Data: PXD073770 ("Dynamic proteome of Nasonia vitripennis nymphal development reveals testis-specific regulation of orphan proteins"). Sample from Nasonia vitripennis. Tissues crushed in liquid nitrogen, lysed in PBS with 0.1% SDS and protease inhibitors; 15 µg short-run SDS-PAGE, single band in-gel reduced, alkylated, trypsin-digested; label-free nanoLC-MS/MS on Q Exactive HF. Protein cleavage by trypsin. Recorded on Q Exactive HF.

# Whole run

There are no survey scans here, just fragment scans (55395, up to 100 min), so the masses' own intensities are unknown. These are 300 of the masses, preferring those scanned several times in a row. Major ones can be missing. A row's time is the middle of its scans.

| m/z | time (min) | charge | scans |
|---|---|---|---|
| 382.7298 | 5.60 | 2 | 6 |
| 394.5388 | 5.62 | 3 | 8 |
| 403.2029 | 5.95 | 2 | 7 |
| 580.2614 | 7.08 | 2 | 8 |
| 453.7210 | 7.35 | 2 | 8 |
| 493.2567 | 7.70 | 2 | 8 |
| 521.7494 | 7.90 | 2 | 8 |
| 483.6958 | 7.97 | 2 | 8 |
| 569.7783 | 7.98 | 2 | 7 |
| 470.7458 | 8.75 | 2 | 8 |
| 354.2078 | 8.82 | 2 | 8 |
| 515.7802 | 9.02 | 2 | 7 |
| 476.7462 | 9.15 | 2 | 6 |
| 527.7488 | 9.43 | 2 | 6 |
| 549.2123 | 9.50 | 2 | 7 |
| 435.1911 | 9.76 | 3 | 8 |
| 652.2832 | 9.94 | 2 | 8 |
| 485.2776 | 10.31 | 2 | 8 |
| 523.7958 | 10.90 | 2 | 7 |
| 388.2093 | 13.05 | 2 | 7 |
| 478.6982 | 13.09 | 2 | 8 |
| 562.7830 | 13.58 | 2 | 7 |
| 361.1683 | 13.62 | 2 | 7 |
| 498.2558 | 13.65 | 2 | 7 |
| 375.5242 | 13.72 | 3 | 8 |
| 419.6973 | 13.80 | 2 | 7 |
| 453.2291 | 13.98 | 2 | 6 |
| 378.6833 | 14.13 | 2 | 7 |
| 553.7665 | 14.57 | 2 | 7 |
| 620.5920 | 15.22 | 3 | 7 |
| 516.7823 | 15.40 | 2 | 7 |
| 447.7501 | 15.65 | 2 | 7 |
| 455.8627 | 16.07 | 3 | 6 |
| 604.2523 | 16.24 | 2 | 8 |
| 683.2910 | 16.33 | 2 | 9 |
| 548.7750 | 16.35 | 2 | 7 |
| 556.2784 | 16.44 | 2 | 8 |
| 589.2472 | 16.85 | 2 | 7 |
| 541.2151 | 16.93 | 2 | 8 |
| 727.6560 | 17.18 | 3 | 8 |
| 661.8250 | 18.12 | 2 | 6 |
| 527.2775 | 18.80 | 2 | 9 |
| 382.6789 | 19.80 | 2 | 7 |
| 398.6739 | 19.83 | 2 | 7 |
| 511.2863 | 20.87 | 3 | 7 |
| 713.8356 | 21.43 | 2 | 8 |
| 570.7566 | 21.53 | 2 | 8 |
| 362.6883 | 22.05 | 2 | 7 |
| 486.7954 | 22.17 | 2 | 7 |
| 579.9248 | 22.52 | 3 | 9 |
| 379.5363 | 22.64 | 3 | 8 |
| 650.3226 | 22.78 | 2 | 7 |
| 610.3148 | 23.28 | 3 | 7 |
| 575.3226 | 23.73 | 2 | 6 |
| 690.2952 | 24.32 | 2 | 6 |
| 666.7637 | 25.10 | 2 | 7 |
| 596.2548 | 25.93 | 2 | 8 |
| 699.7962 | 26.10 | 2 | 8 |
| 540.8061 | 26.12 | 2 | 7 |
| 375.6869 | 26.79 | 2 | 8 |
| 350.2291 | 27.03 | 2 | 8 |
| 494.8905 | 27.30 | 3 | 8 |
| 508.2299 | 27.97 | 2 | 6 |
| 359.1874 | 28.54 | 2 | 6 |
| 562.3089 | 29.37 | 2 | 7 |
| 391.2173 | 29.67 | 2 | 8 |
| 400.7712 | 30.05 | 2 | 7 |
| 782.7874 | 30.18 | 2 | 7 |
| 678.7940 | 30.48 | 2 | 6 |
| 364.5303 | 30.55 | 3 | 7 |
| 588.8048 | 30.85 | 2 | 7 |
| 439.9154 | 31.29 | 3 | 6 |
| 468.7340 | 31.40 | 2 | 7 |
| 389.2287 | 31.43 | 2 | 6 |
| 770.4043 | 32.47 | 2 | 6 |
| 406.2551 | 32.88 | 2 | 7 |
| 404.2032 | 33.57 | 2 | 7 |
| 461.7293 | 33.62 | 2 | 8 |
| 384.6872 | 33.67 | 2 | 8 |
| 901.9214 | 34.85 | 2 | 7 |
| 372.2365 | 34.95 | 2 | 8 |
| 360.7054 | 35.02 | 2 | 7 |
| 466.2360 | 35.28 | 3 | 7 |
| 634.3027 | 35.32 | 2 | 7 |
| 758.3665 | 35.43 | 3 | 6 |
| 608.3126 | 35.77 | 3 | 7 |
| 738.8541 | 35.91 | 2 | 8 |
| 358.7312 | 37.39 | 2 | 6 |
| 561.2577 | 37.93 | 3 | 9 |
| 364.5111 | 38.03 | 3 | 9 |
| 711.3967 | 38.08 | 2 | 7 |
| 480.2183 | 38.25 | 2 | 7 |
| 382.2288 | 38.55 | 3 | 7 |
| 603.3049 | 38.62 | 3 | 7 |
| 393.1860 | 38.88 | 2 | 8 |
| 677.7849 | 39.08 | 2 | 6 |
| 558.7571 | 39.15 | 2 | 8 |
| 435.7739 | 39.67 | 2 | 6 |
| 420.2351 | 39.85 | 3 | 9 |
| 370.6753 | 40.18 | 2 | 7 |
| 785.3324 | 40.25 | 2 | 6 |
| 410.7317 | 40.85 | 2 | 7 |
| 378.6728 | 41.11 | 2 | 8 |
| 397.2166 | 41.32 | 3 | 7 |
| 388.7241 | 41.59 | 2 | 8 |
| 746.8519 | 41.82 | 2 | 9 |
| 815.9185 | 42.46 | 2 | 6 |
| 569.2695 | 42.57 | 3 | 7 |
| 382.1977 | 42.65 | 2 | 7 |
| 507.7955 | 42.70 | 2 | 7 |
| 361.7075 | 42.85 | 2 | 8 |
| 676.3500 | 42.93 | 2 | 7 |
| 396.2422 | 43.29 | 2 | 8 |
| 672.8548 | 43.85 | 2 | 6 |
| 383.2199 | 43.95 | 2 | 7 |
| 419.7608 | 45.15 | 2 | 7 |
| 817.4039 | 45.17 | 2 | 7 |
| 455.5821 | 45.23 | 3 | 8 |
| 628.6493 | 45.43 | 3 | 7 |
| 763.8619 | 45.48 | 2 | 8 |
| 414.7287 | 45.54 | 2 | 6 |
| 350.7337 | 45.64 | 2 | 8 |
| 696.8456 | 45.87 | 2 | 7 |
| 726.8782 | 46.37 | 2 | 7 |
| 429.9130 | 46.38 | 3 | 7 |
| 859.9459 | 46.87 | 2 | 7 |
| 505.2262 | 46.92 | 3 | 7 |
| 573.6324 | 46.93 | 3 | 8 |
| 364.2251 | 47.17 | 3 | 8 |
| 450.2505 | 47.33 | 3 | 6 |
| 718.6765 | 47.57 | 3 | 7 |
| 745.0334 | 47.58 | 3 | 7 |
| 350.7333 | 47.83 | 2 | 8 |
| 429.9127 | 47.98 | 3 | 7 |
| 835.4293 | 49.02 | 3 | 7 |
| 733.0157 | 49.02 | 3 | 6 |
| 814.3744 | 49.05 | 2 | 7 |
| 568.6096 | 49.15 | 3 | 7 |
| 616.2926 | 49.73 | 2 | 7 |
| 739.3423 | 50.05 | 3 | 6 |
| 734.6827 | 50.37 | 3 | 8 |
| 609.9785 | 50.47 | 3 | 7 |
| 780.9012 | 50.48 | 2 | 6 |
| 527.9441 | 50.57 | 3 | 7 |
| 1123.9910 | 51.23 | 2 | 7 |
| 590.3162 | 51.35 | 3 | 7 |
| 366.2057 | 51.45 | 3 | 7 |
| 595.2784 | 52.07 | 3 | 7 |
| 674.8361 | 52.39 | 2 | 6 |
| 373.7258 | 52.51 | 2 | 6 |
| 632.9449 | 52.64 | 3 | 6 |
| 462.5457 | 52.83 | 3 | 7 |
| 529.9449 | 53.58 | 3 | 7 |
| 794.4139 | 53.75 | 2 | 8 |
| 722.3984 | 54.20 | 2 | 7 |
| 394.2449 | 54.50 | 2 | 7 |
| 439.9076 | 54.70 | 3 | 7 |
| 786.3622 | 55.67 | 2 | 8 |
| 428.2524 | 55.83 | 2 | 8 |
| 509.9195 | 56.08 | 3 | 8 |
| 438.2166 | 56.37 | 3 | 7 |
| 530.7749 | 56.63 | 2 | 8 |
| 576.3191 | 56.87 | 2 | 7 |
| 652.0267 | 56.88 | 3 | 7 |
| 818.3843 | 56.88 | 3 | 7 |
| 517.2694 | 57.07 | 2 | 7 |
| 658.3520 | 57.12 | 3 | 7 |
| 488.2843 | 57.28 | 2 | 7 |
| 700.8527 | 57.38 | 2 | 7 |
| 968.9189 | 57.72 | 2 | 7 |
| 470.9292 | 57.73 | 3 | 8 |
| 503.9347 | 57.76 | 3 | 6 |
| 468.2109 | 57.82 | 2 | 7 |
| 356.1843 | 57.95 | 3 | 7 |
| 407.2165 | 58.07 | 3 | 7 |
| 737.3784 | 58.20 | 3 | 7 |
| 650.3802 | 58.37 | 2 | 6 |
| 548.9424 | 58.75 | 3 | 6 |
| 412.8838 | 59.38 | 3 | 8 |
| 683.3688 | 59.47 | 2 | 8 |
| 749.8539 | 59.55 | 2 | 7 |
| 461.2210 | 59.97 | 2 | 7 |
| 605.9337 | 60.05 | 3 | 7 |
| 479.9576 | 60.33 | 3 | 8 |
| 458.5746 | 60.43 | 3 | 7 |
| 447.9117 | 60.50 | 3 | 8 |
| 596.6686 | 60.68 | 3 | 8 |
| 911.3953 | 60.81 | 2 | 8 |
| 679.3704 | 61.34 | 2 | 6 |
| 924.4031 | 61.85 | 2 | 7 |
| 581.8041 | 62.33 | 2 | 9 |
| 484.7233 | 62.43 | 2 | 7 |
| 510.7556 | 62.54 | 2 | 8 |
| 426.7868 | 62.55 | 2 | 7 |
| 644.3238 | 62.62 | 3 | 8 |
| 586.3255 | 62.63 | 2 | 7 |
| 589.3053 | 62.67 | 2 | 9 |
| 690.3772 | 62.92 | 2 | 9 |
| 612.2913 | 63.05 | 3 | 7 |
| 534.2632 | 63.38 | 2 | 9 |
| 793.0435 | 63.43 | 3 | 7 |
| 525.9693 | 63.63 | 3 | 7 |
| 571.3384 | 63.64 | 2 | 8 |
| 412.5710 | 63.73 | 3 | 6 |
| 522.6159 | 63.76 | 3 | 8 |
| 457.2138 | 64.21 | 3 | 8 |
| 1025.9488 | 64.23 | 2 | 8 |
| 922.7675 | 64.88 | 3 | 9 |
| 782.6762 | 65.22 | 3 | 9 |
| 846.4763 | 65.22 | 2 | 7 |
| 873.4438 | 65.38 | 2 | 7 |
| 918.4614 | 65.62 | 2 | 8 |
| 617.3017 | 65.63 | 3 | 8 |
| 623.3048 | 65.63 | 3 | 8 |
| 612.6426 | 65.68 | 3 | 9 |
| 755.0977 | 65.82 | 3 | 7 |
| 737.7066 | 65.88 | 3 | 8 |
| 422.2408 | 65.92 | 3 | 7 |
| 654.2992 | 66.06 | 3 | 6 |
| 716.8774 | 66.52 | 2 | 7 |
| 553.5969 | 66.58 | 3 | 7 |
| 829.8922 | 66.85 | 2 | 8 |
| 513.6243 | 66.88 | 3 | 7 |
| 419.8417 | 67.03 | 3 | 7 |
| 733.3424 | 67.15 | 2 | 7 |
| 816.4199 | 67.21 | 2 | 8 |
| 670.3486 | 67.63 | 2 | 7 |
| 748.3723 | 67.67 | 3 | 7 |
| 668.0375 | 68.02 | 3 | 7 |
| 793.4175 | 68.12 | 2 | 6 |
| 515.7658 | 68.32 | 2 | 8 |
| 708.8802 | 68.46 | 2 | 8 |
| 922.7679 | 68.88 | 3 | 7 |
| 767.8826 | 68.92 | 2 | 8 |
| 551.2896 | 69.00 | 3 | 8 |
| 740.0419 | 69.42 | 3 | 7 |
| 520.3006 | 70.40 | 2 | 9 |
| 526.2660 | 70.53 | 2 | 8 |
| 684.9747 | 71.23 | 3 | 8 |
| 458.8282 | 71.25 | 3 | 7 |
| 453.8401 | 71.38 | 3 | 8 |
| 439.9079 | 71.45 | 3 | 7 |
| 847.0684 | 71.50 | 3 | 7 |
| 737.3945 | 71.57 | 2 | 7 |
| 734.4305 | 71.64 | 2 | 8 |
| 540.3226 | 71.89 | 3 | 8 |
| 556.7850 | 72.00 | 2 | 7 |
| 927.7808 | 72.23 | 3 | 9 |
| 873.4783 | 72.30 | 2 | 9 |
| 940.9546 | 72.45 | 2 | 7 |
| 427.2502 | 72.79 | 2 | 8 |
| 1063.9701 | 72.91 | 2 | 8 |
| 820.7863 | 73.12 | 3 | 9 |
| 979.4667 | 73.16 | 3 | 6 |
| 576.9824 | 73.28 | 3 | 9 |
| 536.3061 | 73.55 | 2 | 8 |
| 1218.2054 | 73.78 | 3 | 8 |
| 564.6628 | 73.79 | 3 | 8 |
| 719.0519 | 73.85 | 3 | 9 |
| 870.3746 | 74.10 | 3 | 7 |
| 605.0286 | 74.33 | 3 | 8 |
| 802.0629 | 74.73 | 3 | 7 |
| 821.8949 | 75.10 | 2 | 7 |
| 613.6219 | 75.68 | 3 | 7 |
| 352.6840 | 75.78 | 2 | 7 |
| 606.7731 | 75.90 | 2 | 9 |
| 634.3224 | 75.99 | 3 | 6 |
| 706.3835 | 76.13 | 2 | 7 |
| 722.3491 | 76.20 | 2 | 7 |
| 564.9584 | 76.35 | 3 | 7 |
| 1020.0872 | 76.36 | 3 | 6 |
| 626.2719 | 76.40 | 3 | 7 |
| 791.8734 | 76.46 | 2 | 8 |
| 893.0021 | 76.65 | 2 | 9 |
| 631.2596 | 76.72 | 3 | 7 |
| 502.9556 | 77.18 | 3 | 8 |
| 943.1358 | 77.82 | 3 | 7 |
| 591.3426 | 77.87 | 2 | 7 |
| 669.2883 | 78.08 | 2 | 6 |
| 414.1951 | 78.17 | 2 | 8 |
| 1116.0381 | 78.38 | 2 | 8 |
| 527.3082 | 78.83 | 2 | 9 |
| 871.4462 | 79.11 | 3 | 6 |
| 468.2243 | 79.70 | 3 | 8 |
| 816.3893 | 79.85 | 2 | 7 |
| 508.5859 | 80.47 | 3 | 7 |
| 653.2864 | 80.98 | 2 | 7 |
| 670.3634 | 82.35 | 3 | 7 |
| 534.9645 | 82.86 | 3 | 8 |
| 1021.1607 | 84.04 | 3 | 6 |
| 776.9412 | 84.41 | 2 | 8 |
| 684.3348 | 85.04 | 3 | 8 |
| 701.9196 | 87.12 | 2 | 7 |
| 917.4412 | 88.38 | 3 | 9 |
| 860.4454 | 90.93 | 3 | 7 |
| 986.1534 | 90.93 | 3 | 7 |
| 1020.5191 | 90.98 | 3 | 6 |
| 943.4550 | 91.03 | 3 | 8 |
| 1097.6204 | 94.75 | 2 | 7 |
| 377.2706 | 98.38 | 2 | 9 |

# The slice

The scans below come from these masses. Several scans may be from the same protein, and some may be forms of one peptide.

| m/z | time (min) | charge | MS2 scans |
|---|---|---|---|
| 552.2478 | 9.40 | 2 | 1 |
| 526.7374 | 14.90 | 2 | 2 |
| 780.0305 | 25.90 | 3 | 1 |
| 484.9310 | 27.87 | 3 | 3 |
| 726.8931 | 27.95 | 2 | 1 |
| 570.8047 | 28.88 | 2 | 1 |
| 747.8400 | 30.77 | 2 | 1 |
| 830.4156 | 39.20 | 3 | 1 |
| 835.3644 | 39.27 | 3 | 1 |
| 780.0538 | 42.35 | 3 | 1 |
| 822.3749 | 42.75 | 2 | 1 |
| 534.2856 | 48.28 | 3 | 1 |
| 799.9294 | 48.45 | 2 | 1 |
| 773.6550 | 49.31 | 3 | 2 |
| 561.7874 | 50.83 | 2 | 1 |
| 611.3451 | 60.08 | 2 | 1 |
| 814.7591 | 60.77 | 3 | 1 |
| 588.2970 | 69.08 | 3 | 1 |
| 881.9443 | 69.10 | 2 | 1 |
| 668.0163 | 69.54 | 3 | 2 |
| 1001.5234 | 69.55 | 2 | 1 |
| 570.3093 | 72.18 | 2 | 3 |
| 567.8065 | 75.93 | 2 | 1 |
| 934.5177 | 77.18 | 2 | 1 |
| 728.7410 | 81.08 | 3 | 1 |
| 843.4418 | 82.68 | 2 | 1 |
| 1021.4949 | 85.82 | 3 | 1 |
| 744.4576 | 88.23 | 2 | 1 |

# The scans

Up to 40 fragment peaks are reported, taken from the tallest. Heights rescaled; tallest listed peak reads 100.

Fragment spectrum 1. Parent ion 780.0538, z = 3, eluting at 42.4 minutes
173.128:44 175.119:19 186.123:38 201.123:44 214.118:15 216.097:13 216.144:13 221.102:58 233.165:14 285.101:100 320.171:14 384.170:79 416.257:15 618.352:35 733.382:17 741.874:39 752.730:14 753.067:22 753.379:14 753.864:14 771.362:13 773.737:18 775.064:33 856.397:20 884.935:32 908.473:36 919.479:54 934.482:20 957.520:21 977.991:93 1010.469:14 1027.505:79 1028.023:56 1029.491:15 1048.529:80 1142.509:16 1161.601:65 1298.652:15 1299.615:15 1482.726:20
Match: M[Oxidation]HVSVTANPSHLESVDSVTVGR - 99%
From: 2-oxoglutarate dehydrogenase, mitochondrial (A0A7M7QGC6)
Fragment annotation: 285.10: b2, 977.99: y19 2+, 1048.53: y10, 384.17: b3, 1161.60: y11, 221.10: b2-CH4SO, 919.48: y9, 201.12: VT internal, 173.13: VT-CO internal, 741.87: y14 2+, 618.35: y6, 884.94: y17 2+, 1482.73: y14, 934.48: y18 2+, 856.40: b8, 175.12: y1, 733.38: y7, 1298.65: y12, 320.17: b3-CH4SO, 753.86: b14 2+

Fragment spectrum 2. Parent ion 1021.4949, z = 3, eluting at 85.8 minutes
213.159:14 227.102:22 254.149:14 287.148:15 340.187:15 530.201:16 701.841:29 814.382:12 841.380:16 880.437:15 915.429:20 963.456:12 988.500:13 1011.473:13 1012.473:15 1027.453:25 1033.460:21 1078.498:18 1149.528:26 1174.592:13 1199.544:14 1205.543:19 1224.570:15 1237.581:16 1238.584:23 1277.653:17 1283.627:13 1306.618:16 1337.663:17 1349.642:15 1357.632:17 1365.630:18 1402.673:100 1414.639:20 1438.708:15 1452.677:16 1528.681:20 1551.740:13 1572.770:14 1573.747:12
Match: QWYSLEDTSLYTGLPGVAYTFYHYGK with an M+3 precursor - 60%
From: LanC-like protein 2 (100121604, A0A7M7QI49), if the peptide is right
Fragment annotation: 1402.67: y12, 701.84: y12 2+, 1149.53: y9, 915.43: y7, 1205.54: b10-H2O, 1078.50: y8, 287.15: a2, 1572.77: y14, 254.15: PGV internal, 814.38: y6

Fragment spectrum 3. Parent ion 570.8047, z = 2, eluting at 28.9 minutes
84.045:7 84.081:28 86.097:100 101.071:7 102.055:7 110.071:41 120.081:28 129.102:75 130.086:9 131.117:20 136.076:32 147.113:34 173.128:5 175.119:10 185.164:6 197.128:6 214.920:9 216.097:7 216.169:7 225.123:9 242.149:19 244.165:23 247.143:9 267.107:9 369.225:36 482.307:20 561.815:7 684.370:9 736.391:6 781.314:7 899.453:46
Match: LQNTSDLPPR - 99%
From: 2-oxoglutarate dehydrogenase, mitochondrial (A0A7M7QGC6)
Fragment annotation: 86.10: imm(L/I), 899.45: y8, 369.23: y3, 482.31: y4, 242.15: b2, 175.12: y1, 684.37: y6, 225.12: b2-NH3, 84.05: imm(Q-NH3), 101.07: imm(Q)

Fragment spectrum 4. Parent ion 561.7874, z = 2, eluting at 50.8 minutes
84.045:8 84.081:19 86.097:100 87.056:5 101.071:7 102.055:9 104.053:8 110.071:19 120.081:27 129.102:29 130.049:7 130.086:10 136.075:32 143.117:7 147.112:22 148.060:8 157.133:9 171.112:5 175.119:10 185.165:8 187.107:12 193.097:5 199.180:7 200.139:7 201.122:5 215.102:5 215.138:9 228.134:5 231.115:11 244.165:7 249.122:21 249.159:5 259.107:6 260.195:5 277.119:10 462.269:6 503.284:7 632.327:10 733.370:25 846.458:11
Match: EFLTEDQLK - 99%
From: LanC-like protein 2 (100121604, A0A7M7QI49)
Fragment annotation: 86.10: imm(L/I), 129.10: y1-H2O, 120.08: imm(F), 733.37: y6, 147.11: y1, 249.12: a2, 84.08: imm(K-NH3), 846.46: y7, 632.33: y5, 130.09: y1-NH3, 277.12: b2, 215.14: LT internal, 102.06: a1, 84.05: imm(E-H2O), 503.28: y4, 101.07: imm(Q), 259.11: b2-H2O, 260.20: y2

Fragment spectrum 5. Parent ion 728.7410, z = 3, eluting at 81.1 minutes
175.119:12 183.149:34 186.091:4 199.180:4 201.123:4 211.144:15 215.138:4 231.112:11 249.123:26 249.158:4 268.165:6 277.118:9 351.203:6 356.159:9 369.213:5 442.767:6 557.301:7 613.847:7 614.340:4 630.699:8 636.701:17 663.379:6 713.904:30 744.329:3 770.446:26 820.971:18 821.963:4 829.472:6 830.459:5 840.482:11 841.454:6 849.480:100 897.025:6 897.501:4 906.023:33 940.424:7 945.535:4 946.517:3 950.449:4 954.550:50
Match: EFPLGTITVIGGDRETLPLR - 99%
From: 2-oxoglutarate dehydrogenase, mitochondrial (A0A7M7QGC6)
Fragment annotation: 849.48: y16 2+, 954.55: y18 2+, 183.15: PL-CO internal, 906.02: y17 2+, 713.90: y13 2+, 249.12: a2, 770.45: y14 2+, 820.97: y15 2+, 636.70: y18 3+, 211.14: PL internal, 175.12: y1, 840.48: y16-H2O 2+, 277.12: b2, 356.16: b3-H2O, 557.30: y10 2+, 613.85: y11 2+, 268.17: PLG internal, 897.03: y17-H2O 2+, 663.38: y12 2+, 442.77: y7 2+, 369.21: PLGT internal, 201.12: TV internal, 945.54: y18-H2O 2+, 215.14: TI internal, 897.50: y17-NH3 2+

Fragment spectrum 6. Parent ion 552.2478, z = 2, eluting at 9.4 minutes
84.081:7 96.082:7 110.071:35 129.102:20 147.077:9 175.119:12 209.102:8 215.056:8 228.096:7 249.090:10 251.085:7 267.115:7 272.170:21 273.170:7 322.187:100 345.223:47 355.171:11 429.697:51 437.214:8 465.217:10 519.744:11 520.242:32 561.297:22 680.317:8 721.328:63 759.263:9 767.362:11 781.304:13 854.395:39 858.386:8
Match: SSAHC[Carbamidomethyl]TDIGR - 99%
From: 2-oxoglutarate dehydrogenase, mitochondrial (A0A7M7QGC6)
Fragment annotation: 721.33: y6, 429.70: y7 2+, 345.22: y3, 110.07: imm(H), 561.30: y5, 175.12: y1, 465.22: y8 2+, 759.26: b7, 147.08: a2, 858.39: y7, 209.10: AH internal, 228.10: b3-H2O

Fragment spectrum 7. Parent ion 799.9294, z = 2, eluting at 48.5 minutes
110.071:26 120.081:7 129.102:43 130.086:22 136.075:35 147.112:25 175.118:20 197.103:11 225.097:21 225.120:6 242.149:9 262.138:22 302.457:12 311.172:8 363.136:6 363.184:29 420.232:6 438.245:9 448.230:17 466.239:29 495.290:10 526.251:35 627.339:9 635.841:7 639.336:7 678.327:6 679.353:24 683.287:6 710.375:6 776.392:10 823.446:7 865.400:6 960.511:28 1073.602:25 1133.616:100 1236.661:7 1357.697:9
Match: IQSHPNVLAIYTDK - 99%
From: 2-oxoglutarate dehydrogenase, mitochondrial (A0A7M7QGC6)
Fragment annotation: 1133.62: y10, 129.10: y1-H2O, 526.25: y4, 136.08: imm(Y), 466.24: b4, 363.18: y3, 960.51: b9, 110.07: imm(H), 1073.60: b10, 147.11: y1, 679.35: y12 2+, 262.14: y2, 130.09: y1-NH3, 225.10: SH internal, 448.23: b4-H2O, 197.10: SH-CO internal, 495.29: PNVLA internal, 776.39: b7, 438.25: a4, 627.34: y11-NH3 2+, 242.15: b2, 1357.70: y12, 311.17: b3-H2O, 639.34: y5, 635.84: y11 2+, 823.45: y7, 1236.66: b11, 225.12: b2-NH3, 710.38: y6

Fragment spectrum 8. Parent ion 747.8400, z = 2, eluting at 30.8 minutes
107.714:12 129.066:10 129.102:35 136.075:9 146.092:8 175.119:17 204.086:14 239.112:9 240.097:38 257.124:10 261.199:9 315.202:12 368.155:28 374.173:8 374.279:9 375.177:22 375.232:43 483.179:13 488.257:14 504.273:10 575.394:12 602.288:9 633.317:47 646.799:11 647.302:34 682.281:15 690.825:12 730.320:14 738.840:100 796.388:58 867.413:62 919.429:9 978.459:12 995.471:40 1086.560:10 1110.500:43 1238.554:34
Match: QQQDQAYEESLR - 90%
From: UBX domain-containing protein (100122905, A0A7M7LMJ2)
Fragment annotation: 738.84: precursor-H2O 2+, 867.41: y7, 633.32: y5, 375.23: y3, 1110.50: y9, 995.47: y8, 240.10: b2-NH3, 1238.55: y10, 368.16: b3-NH3, 175.12: y1, 682.28: b6-NH3, 483.18: b4-NH3, 257.12: b2, 504.27: y4, 239.11: b2-H2O, 136.08: imm(Y)

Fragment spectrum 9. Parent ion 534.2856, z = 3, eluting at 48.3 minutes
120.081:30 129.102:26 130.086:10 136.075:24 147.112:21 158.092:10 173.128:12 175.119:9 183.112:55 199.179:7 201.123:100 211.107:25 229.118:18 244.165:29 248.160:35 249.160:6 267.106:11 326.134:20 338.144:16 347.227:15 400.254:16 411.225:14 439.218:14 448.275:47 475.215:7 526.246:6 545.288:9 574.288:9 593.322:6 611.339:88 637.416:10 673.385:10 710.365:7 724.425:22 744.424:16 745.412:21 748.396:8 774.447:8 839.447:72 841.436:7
Match: IQSHPN[Deamidated]VLAIYTDK with an M+1 precursor - 35%; or IQ[Deamidated]SHPNVLAIYTDK with an M+1 precursor - 10%
From: 2-oxoglutarate dehydrogenase, mitochondrial (A0A7M7QGC6), if the peptide is right
Fragment annotation (best match): 129.10: y1-H2O, 136.08: imm(Y), 147.11: y1, 130.09: y1-NH3, 545.29: b5-H2O, 710.37: y6, 526.25: y4

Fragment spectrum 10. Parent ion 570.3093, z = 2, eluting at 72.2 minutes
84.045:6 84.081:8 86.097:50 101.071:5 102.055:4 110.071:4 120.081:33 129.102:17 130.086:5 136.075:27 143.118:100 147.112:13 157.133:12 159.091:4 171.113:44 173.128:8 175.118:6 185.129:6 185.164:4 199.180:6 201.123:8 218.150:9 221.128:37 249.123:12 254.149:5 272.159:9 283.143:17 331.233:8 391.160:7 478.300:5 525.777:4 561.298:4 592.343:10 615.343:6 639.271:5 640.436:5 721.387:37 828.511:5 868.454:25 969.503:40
Match: AVTFENFLAK - 99%
From: 2-oxoglutarate dehydrogenase, mitochondrial (A0A7M7QGC6)
Fragment annotation: 143.12: a2, 86.10: imm(L/I), 171.11: b2, 969.50: y8, 721.39: y6, 221.13: TF-CO internal, 120.08: imm(F), 868.45: y7, 129.10: y1-H2O, 147.11: y1, 249.12: TF internal, 157.13: LA-CO internal, 592.34: y5, 218.15: y2, 272.16: b3, 201.12: y2-NH3, 84.08: imm(K-NH3), 331.23: y3, 391.16: FEN internal, 84.05: imm(E-H2O), 185.13: LA internal, 130.09: y1-NH3, 478.30: y4, 254.15: b3-H2O, 561.30: precursor-H2O 2+, 102.06: imm(E)

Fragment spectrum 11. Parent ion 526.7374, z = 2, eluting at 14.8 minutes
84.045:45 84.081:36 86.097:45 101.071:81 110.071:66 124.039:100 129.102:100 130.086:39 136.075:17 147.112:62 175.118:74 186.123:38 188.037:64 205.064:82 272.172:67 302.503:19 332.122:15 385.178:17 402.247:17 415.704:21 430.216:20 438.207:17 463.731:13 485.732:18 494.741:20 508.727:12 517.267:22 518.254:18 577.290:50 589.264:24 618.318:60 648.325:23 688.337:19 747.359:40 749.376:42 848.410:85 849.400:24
Match: GM[Oxidation]TETDLNR - 99%
From: 2-oxoglutarate dehydrogenase, mitochondrial (A0A7M7QGC6)
Fragment annotation: 848.41: y7, 205.06: b2, 175.12: y1, 618.32: y5, 84.05: imm(E-H2O), 86.10: imm(L/I), 747.36: y6, 517.27: y4, 415.70: y7-H2O 2+, 402.25: y3

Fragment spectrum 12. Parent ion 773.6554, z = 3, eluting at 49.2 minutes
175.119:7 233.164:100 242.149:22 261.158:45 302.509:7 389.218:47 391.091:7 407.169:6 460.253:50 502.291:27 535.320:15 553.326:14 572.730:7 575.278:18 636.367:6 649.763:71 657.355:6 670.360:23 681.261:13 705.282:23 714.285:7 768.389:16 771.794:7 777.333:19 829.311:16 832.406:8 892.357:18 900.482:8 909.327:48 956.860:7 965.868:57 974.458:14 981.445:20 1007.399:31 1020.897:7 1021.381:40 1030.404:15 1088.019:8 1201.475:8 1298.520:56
Match: FLQLC[Carbamidomethyl]DDEPGHDDSDDSPTR - 99%
From: 2-oxoglutarate dehydrogenase, mitochondrial (A0A7M7QGC6)
Fragment annotation: 233.16: a2, 649.76: y12 2+, 965.87: y17 2+, 1298.52: y12, 460.25: y4, 909.33: y16 2+, 389.22: b3, 261.16: b2, 1021.38: y18-NH3 2+, 1007.40: y9, 705.28: b12-H2O 2+, 242.15: LQ internal, 777.33: y7, 575.28: y5, 892.36: y8, 829.31: y15 2+, 1201.48: y11, 572.73: y10 2+, 391.09: C[Carbamidomethyl]DD internal, 175.12: y1, 956.86: y17-H2O 2+, 1020.90: y18-H2O 2+, 771.79: y14 2+, 714.29: b12 2+, 407.17: PGHD internal

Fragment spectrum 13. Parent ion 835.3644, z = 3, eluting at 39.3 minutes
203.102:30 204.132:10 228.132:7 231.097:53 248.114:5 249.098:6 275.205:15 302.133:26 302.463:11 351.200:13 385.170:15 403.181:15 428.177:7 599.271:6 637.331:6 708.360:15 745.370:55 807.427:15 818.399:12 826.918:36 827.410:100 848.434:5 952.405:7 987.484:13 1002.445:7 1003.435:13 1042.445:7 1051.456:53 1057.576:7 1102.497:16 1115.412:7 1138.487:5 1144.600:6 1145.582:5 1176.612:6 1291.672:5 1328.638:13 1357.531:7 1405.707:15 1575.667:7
Match: TEATPTGGDVGDDADDLEPEEDKK - 90%
From: Phosphatidylserine synthase (A0A7M7QZ03)
Fragment annotation: 745.37: y6, 231.10: b2, 1051.46: y20 2+, 203.10: a2, 302.13: b3, 275.21: y2, 403.18: b4, 385.17: b4-H2O, 987.48: y8, 428.18: PTGGD internal, 1575.67: y14, 1042.45: y20-H2O 2+, 952.41: y18 2+

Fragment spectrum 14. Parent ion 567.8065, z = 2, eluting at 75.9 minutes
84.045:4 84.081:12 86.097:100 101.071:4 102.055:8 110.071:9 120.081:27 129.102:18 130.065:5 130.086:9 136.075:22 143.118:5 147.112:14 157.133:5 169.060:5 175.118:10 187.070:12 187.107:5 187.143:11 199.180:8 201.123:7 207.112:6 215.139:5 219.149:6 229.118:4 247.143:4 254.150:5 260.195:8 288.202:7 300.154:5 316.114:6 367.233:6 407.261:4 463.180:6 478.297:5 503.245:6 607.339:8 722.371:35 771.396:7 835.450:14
Match: EGLIDEAFLK - 99%
From: 2-oxoglutarate dehydrogenase, mitochondrial (A0A7M7QGC6)
Fragment annotation: 86.10: imm(L/I), 722.37: y6, 120.08: imm(F), 129.10: y1-H2O, 835.45: y7, 147.11: y1, 84.08: imm(K-NH3), 187.07: b2, 130.09: y1-NH3, 607.34: y5, 260.20: y2, 102.06: a1, 201.12: ID-CO internal, 463.18: DEAF internal, 316.11: DEA internal, 300.15: b3, 169.06: b2-H2O, 478.30: y4, 84.05: imm(E-H2O), 229.12: ID internal, 407.26: y3

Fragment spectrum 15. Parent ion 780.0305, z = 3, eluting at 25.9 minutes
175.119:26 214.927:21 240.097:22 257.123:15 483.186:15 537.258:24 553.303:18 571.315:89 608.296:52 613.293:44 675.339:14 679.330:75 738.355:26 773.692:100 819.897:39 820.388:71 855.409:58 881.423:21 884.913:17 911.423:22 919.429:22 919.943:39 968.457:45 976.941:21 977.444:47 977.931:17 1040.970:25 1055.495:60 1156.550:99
Match: QQQDQAYEESLRADQEKDR with an M+1 precursor - 90%
From: UBX domain-containing protein (100122905, A0A7M7LMJ2)
Fragment annotation: 773.69: precursor-H2O 3+, 855.41: y14 2+, 977.44: y16 2+ isotope, 819.90: y13 2+, 738.36: y12 2+, 175.12: y1, 1040.97: y17 2+, 919.43: y15 2+, 240.10: b2-NH3, 976.94: y16 2+, 483.19: b4-NH3, 257.12: b2, 675.34: y5

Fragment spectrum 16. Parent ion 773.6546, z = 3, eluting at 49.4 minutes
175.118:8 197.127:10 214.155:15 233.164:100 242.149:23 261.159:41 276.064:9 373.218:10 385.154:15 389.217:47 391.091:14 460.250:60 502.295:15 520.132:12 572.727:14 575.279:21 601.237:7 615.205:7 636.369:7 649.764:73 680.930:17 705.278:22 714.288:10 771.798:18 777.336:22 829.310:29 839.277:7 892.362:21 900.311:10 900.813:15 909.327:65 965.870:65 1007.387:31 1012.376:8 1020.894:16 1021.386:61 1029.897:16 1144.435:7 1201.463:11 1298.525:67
Same precursor as scan 12 and at about the same time. Recurring here: that scan's y9, y10 2+, y11, y12, y12 2+, y15 2+, y16 2+ and y17 2+.
Match: FLQLC[Carbamidomethyl]DDEPGHDDSDDSPTR - 99%
From: 2-oxoglutarate dehydrogenase, mitochondrial (A0A7M7QGC6)
Fragment annotation: 233.16: a2, 649.76: y12 2+, 1298.53: y12, 909.33: y16 2+, 965.87: y17 2+, 1021.39: y18-NH3 2+, 460.25: y4, 389.22: b3, 261.16: b2, 1007.39: y9, 829.31: y15 2+, 242.15: LQ internal, 705.28: y13-H2O 2+, 777.34: y7, 575.28: y5, 892.36: y8, 1029.90: y18 2+, 1020.89: y18-H2O 2+, 214.16: LQ-CO internal, 900.81: y16-NH3 2+, 572.73: y10 2+, 391.09: C[Carbamidomethyl]DD internal, 520.13: C[Carbamidomethyl]DDE internal, 1201.46: y11, 373.22: y3, 276.06: C[Carbamidomethyl]D internal, 175.12: y1, 601.24: y11 2+

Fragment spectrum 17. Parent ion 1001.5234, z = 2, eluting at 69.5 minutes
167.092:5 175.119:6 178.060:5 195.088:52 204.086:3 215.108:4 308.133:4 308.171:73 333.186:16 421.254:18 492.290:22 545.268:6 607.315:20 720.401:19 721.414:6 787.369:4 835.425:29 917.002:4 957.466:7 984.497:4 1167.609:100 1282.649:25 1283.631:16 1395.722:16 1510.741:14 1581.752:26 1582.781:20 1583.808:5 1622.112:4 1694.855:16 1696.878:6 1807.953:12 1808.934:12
Match: GHLIADIDPLGIQNPDSAR - 99%
From: 2-oxoglutarate dehydrogenase, mitochondrial (A0A7M7QGC6)
Fragment annotation: 1167.61: y11, 308.17: b3, 195.09: b2, 835.43: b8, 1282.65: y12, 492.29: b5, 607.32: b6, 720.40: b7, 421.25: b4, 1694.86: y16, 1395.72: y13, 333.19: y3, 1510.74: y14, 1807.95: y17, 957.47: y9, 545.27: y5, 175.12: y1, 167.09: a2, 787.37: y7

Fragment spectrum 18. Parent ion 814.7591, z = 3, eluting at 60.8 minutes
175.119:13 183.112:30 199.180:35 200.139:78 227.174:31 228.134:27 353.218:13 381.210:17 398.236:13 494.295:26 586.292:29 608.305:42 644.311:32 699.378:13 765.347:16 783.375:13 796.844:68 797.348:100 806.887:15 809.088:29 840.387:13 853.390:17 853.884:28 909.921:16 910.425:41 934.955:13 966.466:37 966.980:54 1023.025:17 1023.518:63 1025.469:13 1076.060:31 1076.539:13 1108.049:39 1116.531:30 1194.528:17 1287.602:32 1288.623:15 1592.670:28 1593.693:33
Match: QVGLILLLPHGM[Oxidation]EGQGPEHSSAR - 90%
From: 2-oxoglutarate dehydrogenase, mitochondrial (A0A7M7QGC6)
Fragment annotation: 797.35: y15 2+ isotope, 200.14: a2, 796.84: y15 2+, 1108.05: y21 2+, 966.47: y18 2+, 1076.06: y21-CH4SO 2+, 809.09: precursor-NH3 3+, 1592.67: y15, 853.88: y16 2+ isotope, 228.13: b2, 494.30: b5-NH3, 381.21: b4-NH3, 1023.03: y19 2+, 853.39: y16 2+, 765.35: y7-H2O, 909.92: y17 2+, 1025.47: y10, 398.24: b4, 175.12: y1, 840.39: y8, 783.38: y7

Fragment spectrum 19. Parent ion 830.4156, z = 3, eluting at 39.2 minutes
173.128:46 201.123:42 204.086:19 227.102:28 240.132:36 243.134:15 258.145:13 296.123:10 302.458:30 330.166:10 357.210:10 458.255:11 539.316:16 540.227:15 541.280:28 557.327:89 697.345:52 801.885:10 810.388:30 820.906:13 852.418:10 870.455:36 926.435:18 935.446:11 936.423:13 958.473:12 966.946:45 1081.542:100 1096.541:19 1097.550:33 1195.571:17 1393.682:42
Match: TVEKVPSEPEPTNPDAC[Carbamidomethyl]HLQIK - 90%
From: UBX domain-containing protein (100122905, A0A7M7LMJ2)
Fragment annotation: 1081.54: y9, 557.33: b5, 697.35: y12 2+, 173.13: a2, 966.95: y17 2+, 1393.68: y12, 201.12: b2, 240.13: EK-H2O internal, 870.46: b8, 810.39: y14 2+, 227.10: EP internal, 541.28: y9 2+, 1096.54: b10, 926.44: b17 2+, 1195.57: y10, 539.32: b5-H2O, 540.23: PSEPE internal, 258.15: EK internal, 458.26: b4, 330.17: b3, 357.21: VEK internal, 801.89: b15-H2O 2+

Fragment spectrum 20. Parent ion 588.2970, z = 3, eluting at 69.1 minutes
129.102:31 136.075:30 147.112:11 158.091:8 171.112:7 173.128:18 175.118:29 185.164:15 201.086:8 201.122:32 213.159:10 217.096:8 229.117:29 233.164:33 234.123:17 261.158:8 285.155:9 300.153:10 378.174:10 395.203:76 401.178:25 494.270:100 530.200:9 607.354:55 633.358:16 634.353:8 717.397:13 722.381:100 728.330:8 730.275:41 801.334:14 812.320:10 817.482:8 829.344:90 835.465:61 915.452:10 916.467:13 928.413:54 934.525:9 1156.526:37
Match: AEYHNDVVLDIVGYR - 99%
From: 2-oxoglutarate dehydrogenase, mitochondrial (A0A7M7QGC6)
Fragment annotation: 494.27: y4, 722.38: y6, 829.34: b7, 395.20: y3, 835.47: y7, 607.35: y5, 928.41: b8, 730.28: b6, 1156.53: b10, 201.12: LD-CO internal, 136.08: imm(Y), 229.12: LD internal, 175.12: y1, 185.16: VL-CO internal, 812.32: b7-NH3, 213.16: VL internal, 378.17: y3-NH3, 530.20: YHND internal, 934.53: y8, 201.09: b2, 158.09: y1-NH3

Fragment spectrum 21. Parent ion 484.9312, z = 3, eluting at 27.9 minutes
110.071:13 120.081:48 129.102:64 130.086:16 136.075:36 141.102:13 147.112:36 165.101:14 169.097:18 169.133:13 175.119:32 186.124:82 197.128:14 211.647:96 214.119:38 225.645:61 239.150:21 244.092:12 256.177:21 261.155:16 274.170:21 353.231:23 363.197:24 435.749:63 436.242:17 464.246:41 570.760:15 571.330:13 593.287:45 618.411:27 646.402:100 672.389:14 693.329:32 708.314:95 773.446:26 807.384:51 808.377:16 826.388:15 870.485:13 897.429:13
Match: VRPPPVVDETSTR - 99%
From: UBX domain-containing protein (100122905, A0A7M7LMJ2)
Fragment annotation: 646.40: b6, 708.31: y6, 225.65: b4 2+, 807.38: y7, 120.08: b2-NH3 2+, 593.29: y5, 464.25: y4, 175.12: y1, 618.41: a6, 363.20: y3, 353.23: b3, 256.18: b2, 274.17: b5 2+, 239.15: b2-NH3, 197.13: PV internal, 169.13: PV-CO internal

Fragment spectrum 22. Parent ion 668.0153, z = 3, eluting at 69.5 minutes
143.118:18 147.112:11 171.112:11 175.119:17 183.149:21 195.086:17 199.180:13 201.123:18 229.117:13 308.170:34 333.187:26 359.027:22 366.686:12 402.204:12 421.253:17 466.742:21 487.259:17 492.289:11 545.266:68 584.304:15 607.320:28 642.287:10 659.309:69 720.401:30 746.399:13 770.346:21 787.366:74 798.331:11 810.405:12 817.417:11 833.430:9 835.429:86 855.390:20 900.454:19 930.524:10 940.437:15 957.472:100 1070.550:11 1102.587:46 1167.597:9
The same neutral mass as scan 17, in a different charge state and at about the same time. Recurring here: that scan's b7, b8, y1, y3, y5, y7, y9 and y11.
Match: GHLIADIDPLGIQNPDSAR - 99%
From: 2-oxoglutarate dehydrogenase, mitochondrial (A0A7M7QGC6)
Fragment annotation: 957.47: y9, 835.43: b8, 787.37: y7, 659.31: y6, 545.27: y5, 1102.59: b11, 308.17: b3, 720.40: b7, 607.32: b6, 333.19: y3, 466.74: b9 2+, 770.35: y7-NH3, 900.45: y8, 201.12: DI-CO internal, 143.12: LG-CO internal, 175.12: y1, 195.09: b2, 421.25: b4, 940.44: y9-NH3, 584.30: y11 2+, 229.12: DI internal, 817.42: b8-H2O, 171.11: LG internal, 1070.55: y10, 492.29: b5, 642.29: y6-NH3, 1167.60: y11

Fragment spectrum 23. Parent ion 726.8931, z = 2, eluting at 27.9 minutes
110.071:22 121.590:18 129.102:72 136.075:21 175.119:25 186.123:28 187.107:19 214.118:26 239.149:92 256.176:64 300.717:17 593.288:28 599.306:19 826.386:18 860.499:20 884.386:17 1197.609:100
The same neutral mass as scan 21, in a different charge state and at about the same time. The peaks in common include scan 21's b2, y1 and y5.
Match: VRPPPVVDETSTR - 90%
From: UBX domain-containing protein (100122905, A0A7M7LMJ2)
Fragment annotation: 1197.61: y11, 239.15: b2-NH3, 256.18: b2, 593.29: y5, 175.12: y1, 860.50: b8, 599.31: y11 2+

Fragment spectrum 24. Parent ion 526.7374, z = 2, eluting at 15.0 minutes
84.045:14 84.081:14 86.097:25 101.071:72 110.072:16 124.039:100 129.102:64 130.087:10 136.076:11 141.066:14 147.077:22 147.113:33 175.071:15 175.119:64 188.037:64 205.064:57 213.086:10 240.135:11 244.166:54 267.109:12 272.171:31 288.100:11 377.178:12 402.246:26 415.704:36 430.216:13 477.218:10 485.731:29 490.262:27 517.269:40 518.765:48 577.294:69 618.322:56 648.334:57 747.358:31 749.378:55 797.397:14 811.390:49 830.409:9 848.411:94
The same precursor as scan 11 and at about the same time. Shared peaks include that scan's b2, y1, y3, y4, y5, y6 and y7.
Match: GM[Oxidation]TETDLNR - 99%
From: 2-oxoglutarate dehydrogenase, mitochondrial (A0A7M7QGC6)
Fragment annotation: 848.41: y7, 175.12: y1, 205.06: b2, 618.32: y5, 517.27: y4, 415.70: y7-H2O 2+, 747.36: y6, 402.25: y3, 86.10: imm(L/I), 141.07: b2-CH4SO, 84.05: imm(E-H2O), 288.10: b3-H2O
Likely also present: SSQTASLSDR, 2+, precursor 526.25. Ions: 175.07: b2, 377.18: y3, 490.26: y4, 577.29: y5, 648.33: y6, 749.38: y7

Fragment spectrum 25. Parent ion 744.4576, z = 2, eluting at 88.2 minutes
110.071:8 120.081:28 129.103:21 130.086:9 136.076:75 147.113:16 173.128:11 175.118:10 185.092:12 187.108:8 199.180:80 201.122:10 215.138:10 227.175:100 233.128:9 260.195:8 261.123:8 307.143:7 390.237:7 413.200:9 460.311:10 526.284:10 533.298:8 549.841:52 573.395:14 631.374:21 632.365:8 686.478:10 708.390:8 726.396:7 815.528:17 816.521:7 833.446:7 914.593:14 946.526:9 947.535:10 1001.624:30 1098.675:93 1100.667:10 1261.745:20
Match: ILYPSVEILSLLK - 99%
From: UBX domain-containing protein (100122905, A0A7M7LMJ2)
Fragment annotation: 227.18: b2, 1098.68: y10, 199.18: a2, 136.08: imm(Y), 549.84: y10 2+, 1001.62: y9, 631.37: y11 2+, 129.10: y1-H2O, 1261.75: y11, 815.53: y7, 147.11: y1, 914.59: y8, 573.40: y5, 185.09: PS internal, 173.13: LS-CO internal, 201.12: LS internal, 460.31: y4, 526.28: PSVEI internal, 686.48: y6, 413.20: PSVE internal, 130.09: y1-NH3, 233.13: YP-CO internal, 260.20: y2, 261.12: YP internal, 187.11: SV internal, 390.24: b3

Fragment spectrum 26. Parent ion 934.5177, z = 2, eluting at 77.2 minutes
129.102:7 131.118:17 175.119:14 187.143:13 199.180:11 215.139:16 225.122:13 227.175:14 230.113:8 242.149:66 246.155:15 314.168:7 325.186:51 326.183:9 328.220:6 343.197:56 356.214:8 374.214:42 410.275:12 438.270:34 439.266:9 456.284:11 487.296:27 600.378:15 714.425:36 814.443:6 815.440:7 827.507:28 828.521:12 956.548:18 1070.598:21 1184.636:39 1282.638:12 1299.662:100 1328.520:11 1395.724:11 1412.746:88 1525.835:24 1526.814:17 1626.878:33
Match: LQTIIDNNEINLIQAR - 99%
From: UBX domain-containing protein (100122905, A0A7M7LMJ2)
Fragment annotation: 1299.66: y11, 1412.75: y12, 242.15: b2, 343.20: b3, 325.19: b3-H2O, 374.21: y3, 1184.64: y10, 714.43: y6, 438.27: b4-H2O, 1626.88: y14, 827.51: y7, 487.30: y4, 1525.84: y13, 1070.60: y9, 956.55: y8, 215.14: TI internal, 246.16: y2, 600.38: y5, 227.18: II internal, 175.12: y1, 225.12: b2-NH3, 187.14: TI-CO internal, 1282.64: y11-NH3, 456.28: b4, 199.18: II-CO internal, 1395.72: y12-NH3, 230.11: QT internal, 328.22: TII internal

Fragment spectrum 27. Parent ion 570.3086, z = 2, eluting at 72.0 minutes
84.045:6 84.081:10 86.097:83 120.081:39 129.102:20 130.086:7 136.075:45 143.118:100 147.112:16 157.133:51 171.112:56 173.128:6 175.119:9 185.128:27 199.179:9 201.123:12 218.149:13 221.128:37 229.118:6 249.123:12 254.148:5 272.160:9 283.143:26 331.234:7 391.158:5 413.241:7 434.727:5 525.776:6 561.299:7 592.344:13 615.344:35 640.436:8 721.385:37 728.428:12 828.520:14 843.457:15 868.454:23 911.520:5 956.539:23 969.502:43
The same precursor as scan 10 and at about the same time. Shared peaks include that scan's b3, y1, y2, y3, y5, y6, y7 and y8.
Match: AVTFENFLAK - 99%
From: 2-oxoglutarate dehydrogenase, mitochondrial (A0A7M7QGC6)
Fragment annotation: 143.12: a2, 86.10: imm(L/I), 171.11: b2, 969.50: y8, 120.08: imm(F), 721.39: y6, 221.13: TF-CO internal, 868.45: y7, 129.10: y1-H2O, 147.11: y1, 218.15: y2, 592.34: y5, 249.12: TF internal, 201.12: y2-NH3, 84.08: imm(K-NH3), 272.16: b3, 561.30: precursor-H2O 2+, 130.09: y1-NH3, 331.23: y3, 84.05: imm(E-H2O), 391.16: FEN internal, 434.73: y7 2+, 254.15: b3-H2O
Likely also present: AILDLPSLGNK, 2+, precursor 570.83. Ions: 185.13: b2, 413.24: b4, 615.34: y6, 728.43: y7, 843.46: y8, 956.54: y9

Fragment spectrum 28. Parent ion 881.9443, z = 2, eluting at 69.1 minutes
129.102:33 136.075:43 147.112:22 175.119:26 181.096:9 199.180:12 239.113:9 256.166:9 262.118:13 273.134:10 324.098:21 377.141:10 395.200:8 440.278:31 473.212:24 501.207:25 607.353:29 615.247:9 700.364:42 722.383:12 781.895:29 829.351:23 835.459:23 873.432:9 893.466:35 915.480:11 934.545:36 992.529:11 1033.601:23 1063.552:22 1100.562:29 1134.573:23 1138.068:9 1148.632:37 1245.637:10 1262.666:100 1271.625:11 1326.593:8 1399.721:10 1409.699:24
Same neutral mass as scan 20, in a different charge state and at about the same time. Shared peaks include scan 20's b7, y1, y3, y5, y6, y7 and y8.
Match: AEYHNDVVLDIVGYR - 99%
From: 2-oxoglutarate dehydrogenase, mitochondrial (A0A7M7QGC6)
Fragment annotation: 1262.67: y11, 136.08: imm(Y), 700.36: y12 2+, 1148.63: y10, 934.55: y8, 607.35: y5, 781.90: y13 2+, 175.12: y1, 501.21: b4, 473.21: a4, 835.46: y7, 1033.60: y9, 829.35: b7, 722.38: y6, 1399.72: y12, 1245.64: y11-NH3, 873.43: precursor-NH3 2+, 615.25: b5, 395.20: y3

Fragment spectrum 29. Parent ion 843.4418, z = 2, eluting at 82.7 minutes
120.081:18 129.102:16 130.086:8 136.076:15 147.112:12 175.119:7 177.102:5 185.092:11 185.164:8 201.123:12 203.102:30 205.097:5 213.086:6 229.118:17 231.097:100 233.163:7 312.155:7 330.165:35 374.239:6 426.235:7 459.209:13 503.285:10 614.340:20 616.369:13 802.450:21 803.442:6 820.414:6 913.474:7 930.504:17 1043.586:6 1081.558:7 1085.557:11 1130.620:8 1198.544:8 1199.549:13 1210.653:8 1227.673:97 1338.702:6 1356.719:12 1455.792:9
Match: TEVEPSIQWLENLK - 99%
From: LanC-like protein 2 (100121604, A0A7M7QI49)
Fragment annotation: 231.10: b2, 1227.67: y10, 330.17: b3, 203.10: a2, 802.45: y6, 614.34: y10 2+, 229.12: EV internal, 930.50: y7, 129.10: y1-H2O, 459.21: b4, 616.37: y5, 1356.72: y11, 201.12: SI internal, 147.11: y1, 185.09: PS internal, 503.29: y4, 1455.79: y12, 1130.62: y9, 1210.65: y10-NH3, 130.09: y1-NH3, 426.24: PSIQ internal, 312.16: b3-H2O, 913.47: y7-NH3, 213.09: b2-H2O, 1043.59: y8, 374.24: y3, 1338.70: y11-H2O

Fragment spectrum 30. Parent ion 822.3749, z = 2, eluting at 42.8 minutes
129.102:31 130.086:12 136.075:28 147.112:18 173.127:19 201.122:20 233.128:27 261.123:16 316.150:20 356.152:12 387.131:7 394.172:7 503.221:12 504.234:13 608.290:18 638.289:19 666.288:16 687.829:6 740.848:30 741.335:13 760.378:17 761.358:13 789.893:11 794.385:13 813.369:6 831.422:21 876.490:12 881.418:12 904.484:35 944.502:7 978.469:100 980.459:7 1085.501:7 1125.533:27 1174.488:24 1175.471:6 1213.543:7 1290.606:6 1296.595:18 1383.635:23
Match: YPSGNFPSSVGSTTDK - 90%
From: LanC-like protein 2 (100121604, A0A7M7QI49)
Fragment annotation: 978.47: y10, 129.10: y1-H2O, 740.85: y15 2+, 136.08: imm(Y), 233.13: a2, 1125.53: y11, 1383.64: y14, 638.29: a6, 608.29: y6, 1296.60: y13, 147.11: y1, 666.29: b6, 261.12: b2, 794.39: y8, 503.22: PSGNF internal, 881.42: y9, 356.15: PSGN internal, 130.09: y1-NH3, 813.37: precursor-H2O 2+

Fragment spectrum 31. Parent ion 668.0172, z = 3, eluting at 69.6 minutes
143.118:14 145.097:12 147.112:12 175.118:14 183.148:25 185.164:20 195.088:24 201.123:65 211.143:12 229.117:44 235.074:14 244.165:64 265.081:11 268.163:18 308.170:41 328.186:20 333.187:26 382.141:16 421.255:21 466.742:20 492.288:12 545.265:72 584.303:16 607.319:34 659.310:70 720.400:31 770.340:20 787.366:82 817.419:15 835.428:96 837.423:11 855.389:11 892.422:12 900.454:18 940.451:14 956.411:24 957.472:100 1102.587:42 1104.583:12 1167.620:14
The same neutral mass as scan 17, at another charge and at about the same time. Shared peaks include that scan's b7, b8, y1, y3, y5, y7, y9 and y11.
Match: GHLIADIDPLGIQNPDSAR - 99%
From: 2-oxoglutarate dehydrogenase, mitochondrial (A0A7M7QGC6)
Fragment annotation: 957.47: y9, 835.43: b8, 787.37: y7, 545.27: y5, 659.31: y6, 201.12: DI-CO internal, 229.12: DI internal, 1102.59: b11, 308.17: b3, 607.32: b6, 720.40: b7, 333.19: y3, 183.15: PL-CO internal, 195.09: b2, 421.26: b4, 466.74: b9 2+, 770.34: y7-NH3, 900.45: y8, 268.16: PLG internal, 584.30: y11 2+, 817.42: b8-H2O, 940.45: y9-NH3, 175.12: y1, 1167.62: y11, 211.14: PL internal, 492.29: b5

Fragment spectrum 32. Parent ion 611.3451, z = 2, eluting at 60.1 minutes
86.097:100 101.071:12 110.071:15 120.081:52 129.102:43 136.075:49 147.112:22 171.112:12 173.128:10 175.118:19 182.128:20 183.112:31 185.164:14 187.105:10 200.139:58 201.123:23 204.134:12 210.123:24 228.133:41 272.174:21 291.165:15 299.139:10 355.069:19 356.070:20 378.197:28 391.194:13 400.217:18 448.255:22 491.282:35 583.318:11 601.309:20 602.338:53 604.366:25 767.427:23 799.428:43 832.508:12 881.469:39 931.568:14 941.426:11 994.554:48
Match: QVINYILSSGK - 99%
From: LanC-like protein 2 (100121604, A0A7M7QI49)
Fragment annotation: 86.10: imm(L/I), 200.14: a2, 602.34: precursor-H2O 2+, 136.08: imm(Y), 994.55: y9, 129.10: y1-H2O, 228.13: b2, 881.47: y8, 491.28: y5, 183.11: LS-H2O internal, 378.20: y4, 604.37: y6, 210.12: b2-H2O, 201.12: LS internal, 767.43: y7, 147.11: y1, 291.17: y3, 391.19: INY internal, 204.13: y2, 101.07: a1, 187.11: y2-NH3, 173.13: LS-CO internal

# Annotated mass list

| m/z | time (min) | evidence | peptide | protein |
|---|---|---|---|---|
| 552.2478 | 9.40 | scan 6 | SSAHC[Carbamidomethyl]TDIGR | 2-oxoglutarate dehydrogenase, mitochondrial (A0A7M7QGC6) |
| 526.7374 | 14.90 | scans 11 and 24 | GM[Oxidation]TETDLNR | 2-oxoglutarate dehydrogenase, mitochondrial (A0A7M7QGC6) |
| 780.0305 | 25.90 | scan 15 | QQQDQAYEESLRADQEKDR with an M+1 precursor | UBX domain-containing protein (A0A7M7LMJ2) |
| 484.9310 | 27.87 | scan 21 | VRPPPVVDETSTR | UBX domain-containing protein (A0A7M7LMJ2) |
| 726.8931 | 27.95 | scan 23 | VRPPPVVDETSTR | UBX domain-containing protein (A0A7M7LMJ2) |
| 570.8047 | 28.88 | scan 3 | LQNTSDLPPR | 2-oxoglutarate dehydrogenase, mitochondrial (A0A7M7QGC6) |
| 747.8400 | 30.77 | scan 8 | QQQDQAYEESLR | UBX domain-containing protein (A0A7M7LMJ2) |
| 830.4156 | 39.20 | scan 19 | TVEKVPSEPEPTNPDAC[Carbamidomethyl]HLQIK | UBX domain-containing protein (A0A7M7LMJ2) |
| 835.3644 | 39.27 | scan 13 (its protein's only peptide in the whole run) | TEATPTGGDVGDDADDLEPEEDKK | Phosphatidylserine synthase (A0A7M7QZ03) (rests on one peptide) |
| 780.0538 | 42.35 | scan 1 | M[Oxidation]HVSVTANPSHLESVDSVTVGR | 2-oxoglutarate dehydrogenase, mitochondrial (A0A7M7QGC6) |
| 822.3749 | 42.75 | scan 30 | YPSGNFPSSVGSTTDK | LanC-like protein 2 (A0A7M7QI49) |
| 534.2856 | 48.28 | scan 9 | IQSHPN[Deamidated]VLAIYTDK with an M+1 precursor (only a guess) | 2-oxoglutarate dehydrogenase, mitochondrial (A0A7M7QGC6), if the peptide is right |
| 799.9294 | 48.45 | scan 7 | IQSHPNVLAIYTDK | 2-oxoglutarate dehydrogenase, mitochondrial (A0A7M7QGC6) |
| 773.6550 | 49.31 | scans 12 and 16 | FLQLC[Carbamidomethyl]DDEPGHDDSDDSPTR | 2-oxoglutarate dehydrogenase, mitochondrial (A0A7M7QGC6) |
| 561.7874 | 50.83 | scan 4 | EFLTEDQLK | LanC-like protein 2 (A0A7M7QI49) |
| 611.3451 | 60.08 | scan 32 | QVINYILSSGK | LanC-like protein 2 (A0A7M7QI49) |
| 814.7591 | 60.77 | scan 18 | QVGLILLLPHGM[Oxidation]EGQGPEHSSAR | 2-oxoglutarate dehydrogenase, mitochondrial (A0A7M7QGC6) |
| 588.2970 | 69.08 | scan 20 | AEYHNDVVLDIVGYR | 2-oxoglutarate dehydrogenase, mitochondrial (A0A7M7QGC6) |
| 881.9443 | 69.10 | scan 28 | AEYHNDVVLDIVGYR | 2-oxoglutarate dehydrogenase, mitochondrial (A0A7M7QGC6) |
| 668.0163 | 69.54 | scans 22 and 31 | GHLIADIDPLGIQNPDSAR | 2-oxoglutarate dehydrogenase, mitochondrial (A0A7M7QGC6) |
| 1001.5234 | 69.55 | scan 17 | GHLIADIDPLGIQNPDSAR | 2-oxoglutarate dehydrogenase, mitochondrial (A0A7M7QGC6) |
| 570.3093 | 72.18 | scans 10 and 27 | AVTFENFLAK | 2-oxoglutarate dehydrogenase, mitochondrial (A0A7M7QGC6) |
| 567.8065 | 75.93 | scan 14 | EGLIDEAFLK | 2-oxoglutarate dehydrogenase, mitochondrial (A0A7M7QGC6) |
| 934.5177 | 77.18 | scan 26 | LQTIIDNNEINLIQAR | UBX domain-containing protein (A0A7M7LMJ2) |
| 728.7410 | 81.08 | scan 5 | EFPLGTITVIGGDRETLPLR | 2-oxoglutarate dehydrogenase, mitochondrial (A0A7M7QGC6) |
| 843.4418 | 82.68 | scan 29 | TEVEPSIQWLENLK | LanC-like protein 2 (A0A7M7QI49) |
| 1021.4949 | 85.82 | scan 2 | QWYSLEDTSLYTGLPGVAYTFYHYGK with an M+3 precursor (uncertain) | LanC-like protein 2 (A0A7M7QI49), if the peptide is right |
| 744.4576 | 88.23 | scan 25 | ILYPSVEILSLLK | UBX domain-containing protein (A0A7M7LMJ2) |

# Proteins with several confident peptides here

- Scans 1, 3, 5, 6, 7, 10, 11, 12, 14, 16, 17, 18, 20, 22, 24, 27, 28 and 31: 12 peptides of 2-oxoglutarate dehydrogenase, mitochondrial (A0A7M7QGC6). These scans cover residues 142-170, 179-207, 264-273, 368-389, 459-468, 497-511, 532-545, 549-558, 771-793 and 797-816 of its 1012 residues. Scan 9 may belong here too.
- Scans 4, 29, 30 and 32: 4 peptides of LanC-like protein 2 (100121604, A0A7M7QI49). These scans cover residues 235-245 and 285-323 of its 451 residues. Scan 2 may belong here too.
- Scans 8, 15, 19, 21, 23, 25 and 26: 6 peptides of UBX domain-containing protein (100122905, A0A7M7LMJ2). These scans cover residues 67-79, 257-272, 286-304, 341-362 and 405-417 of its 433 residues.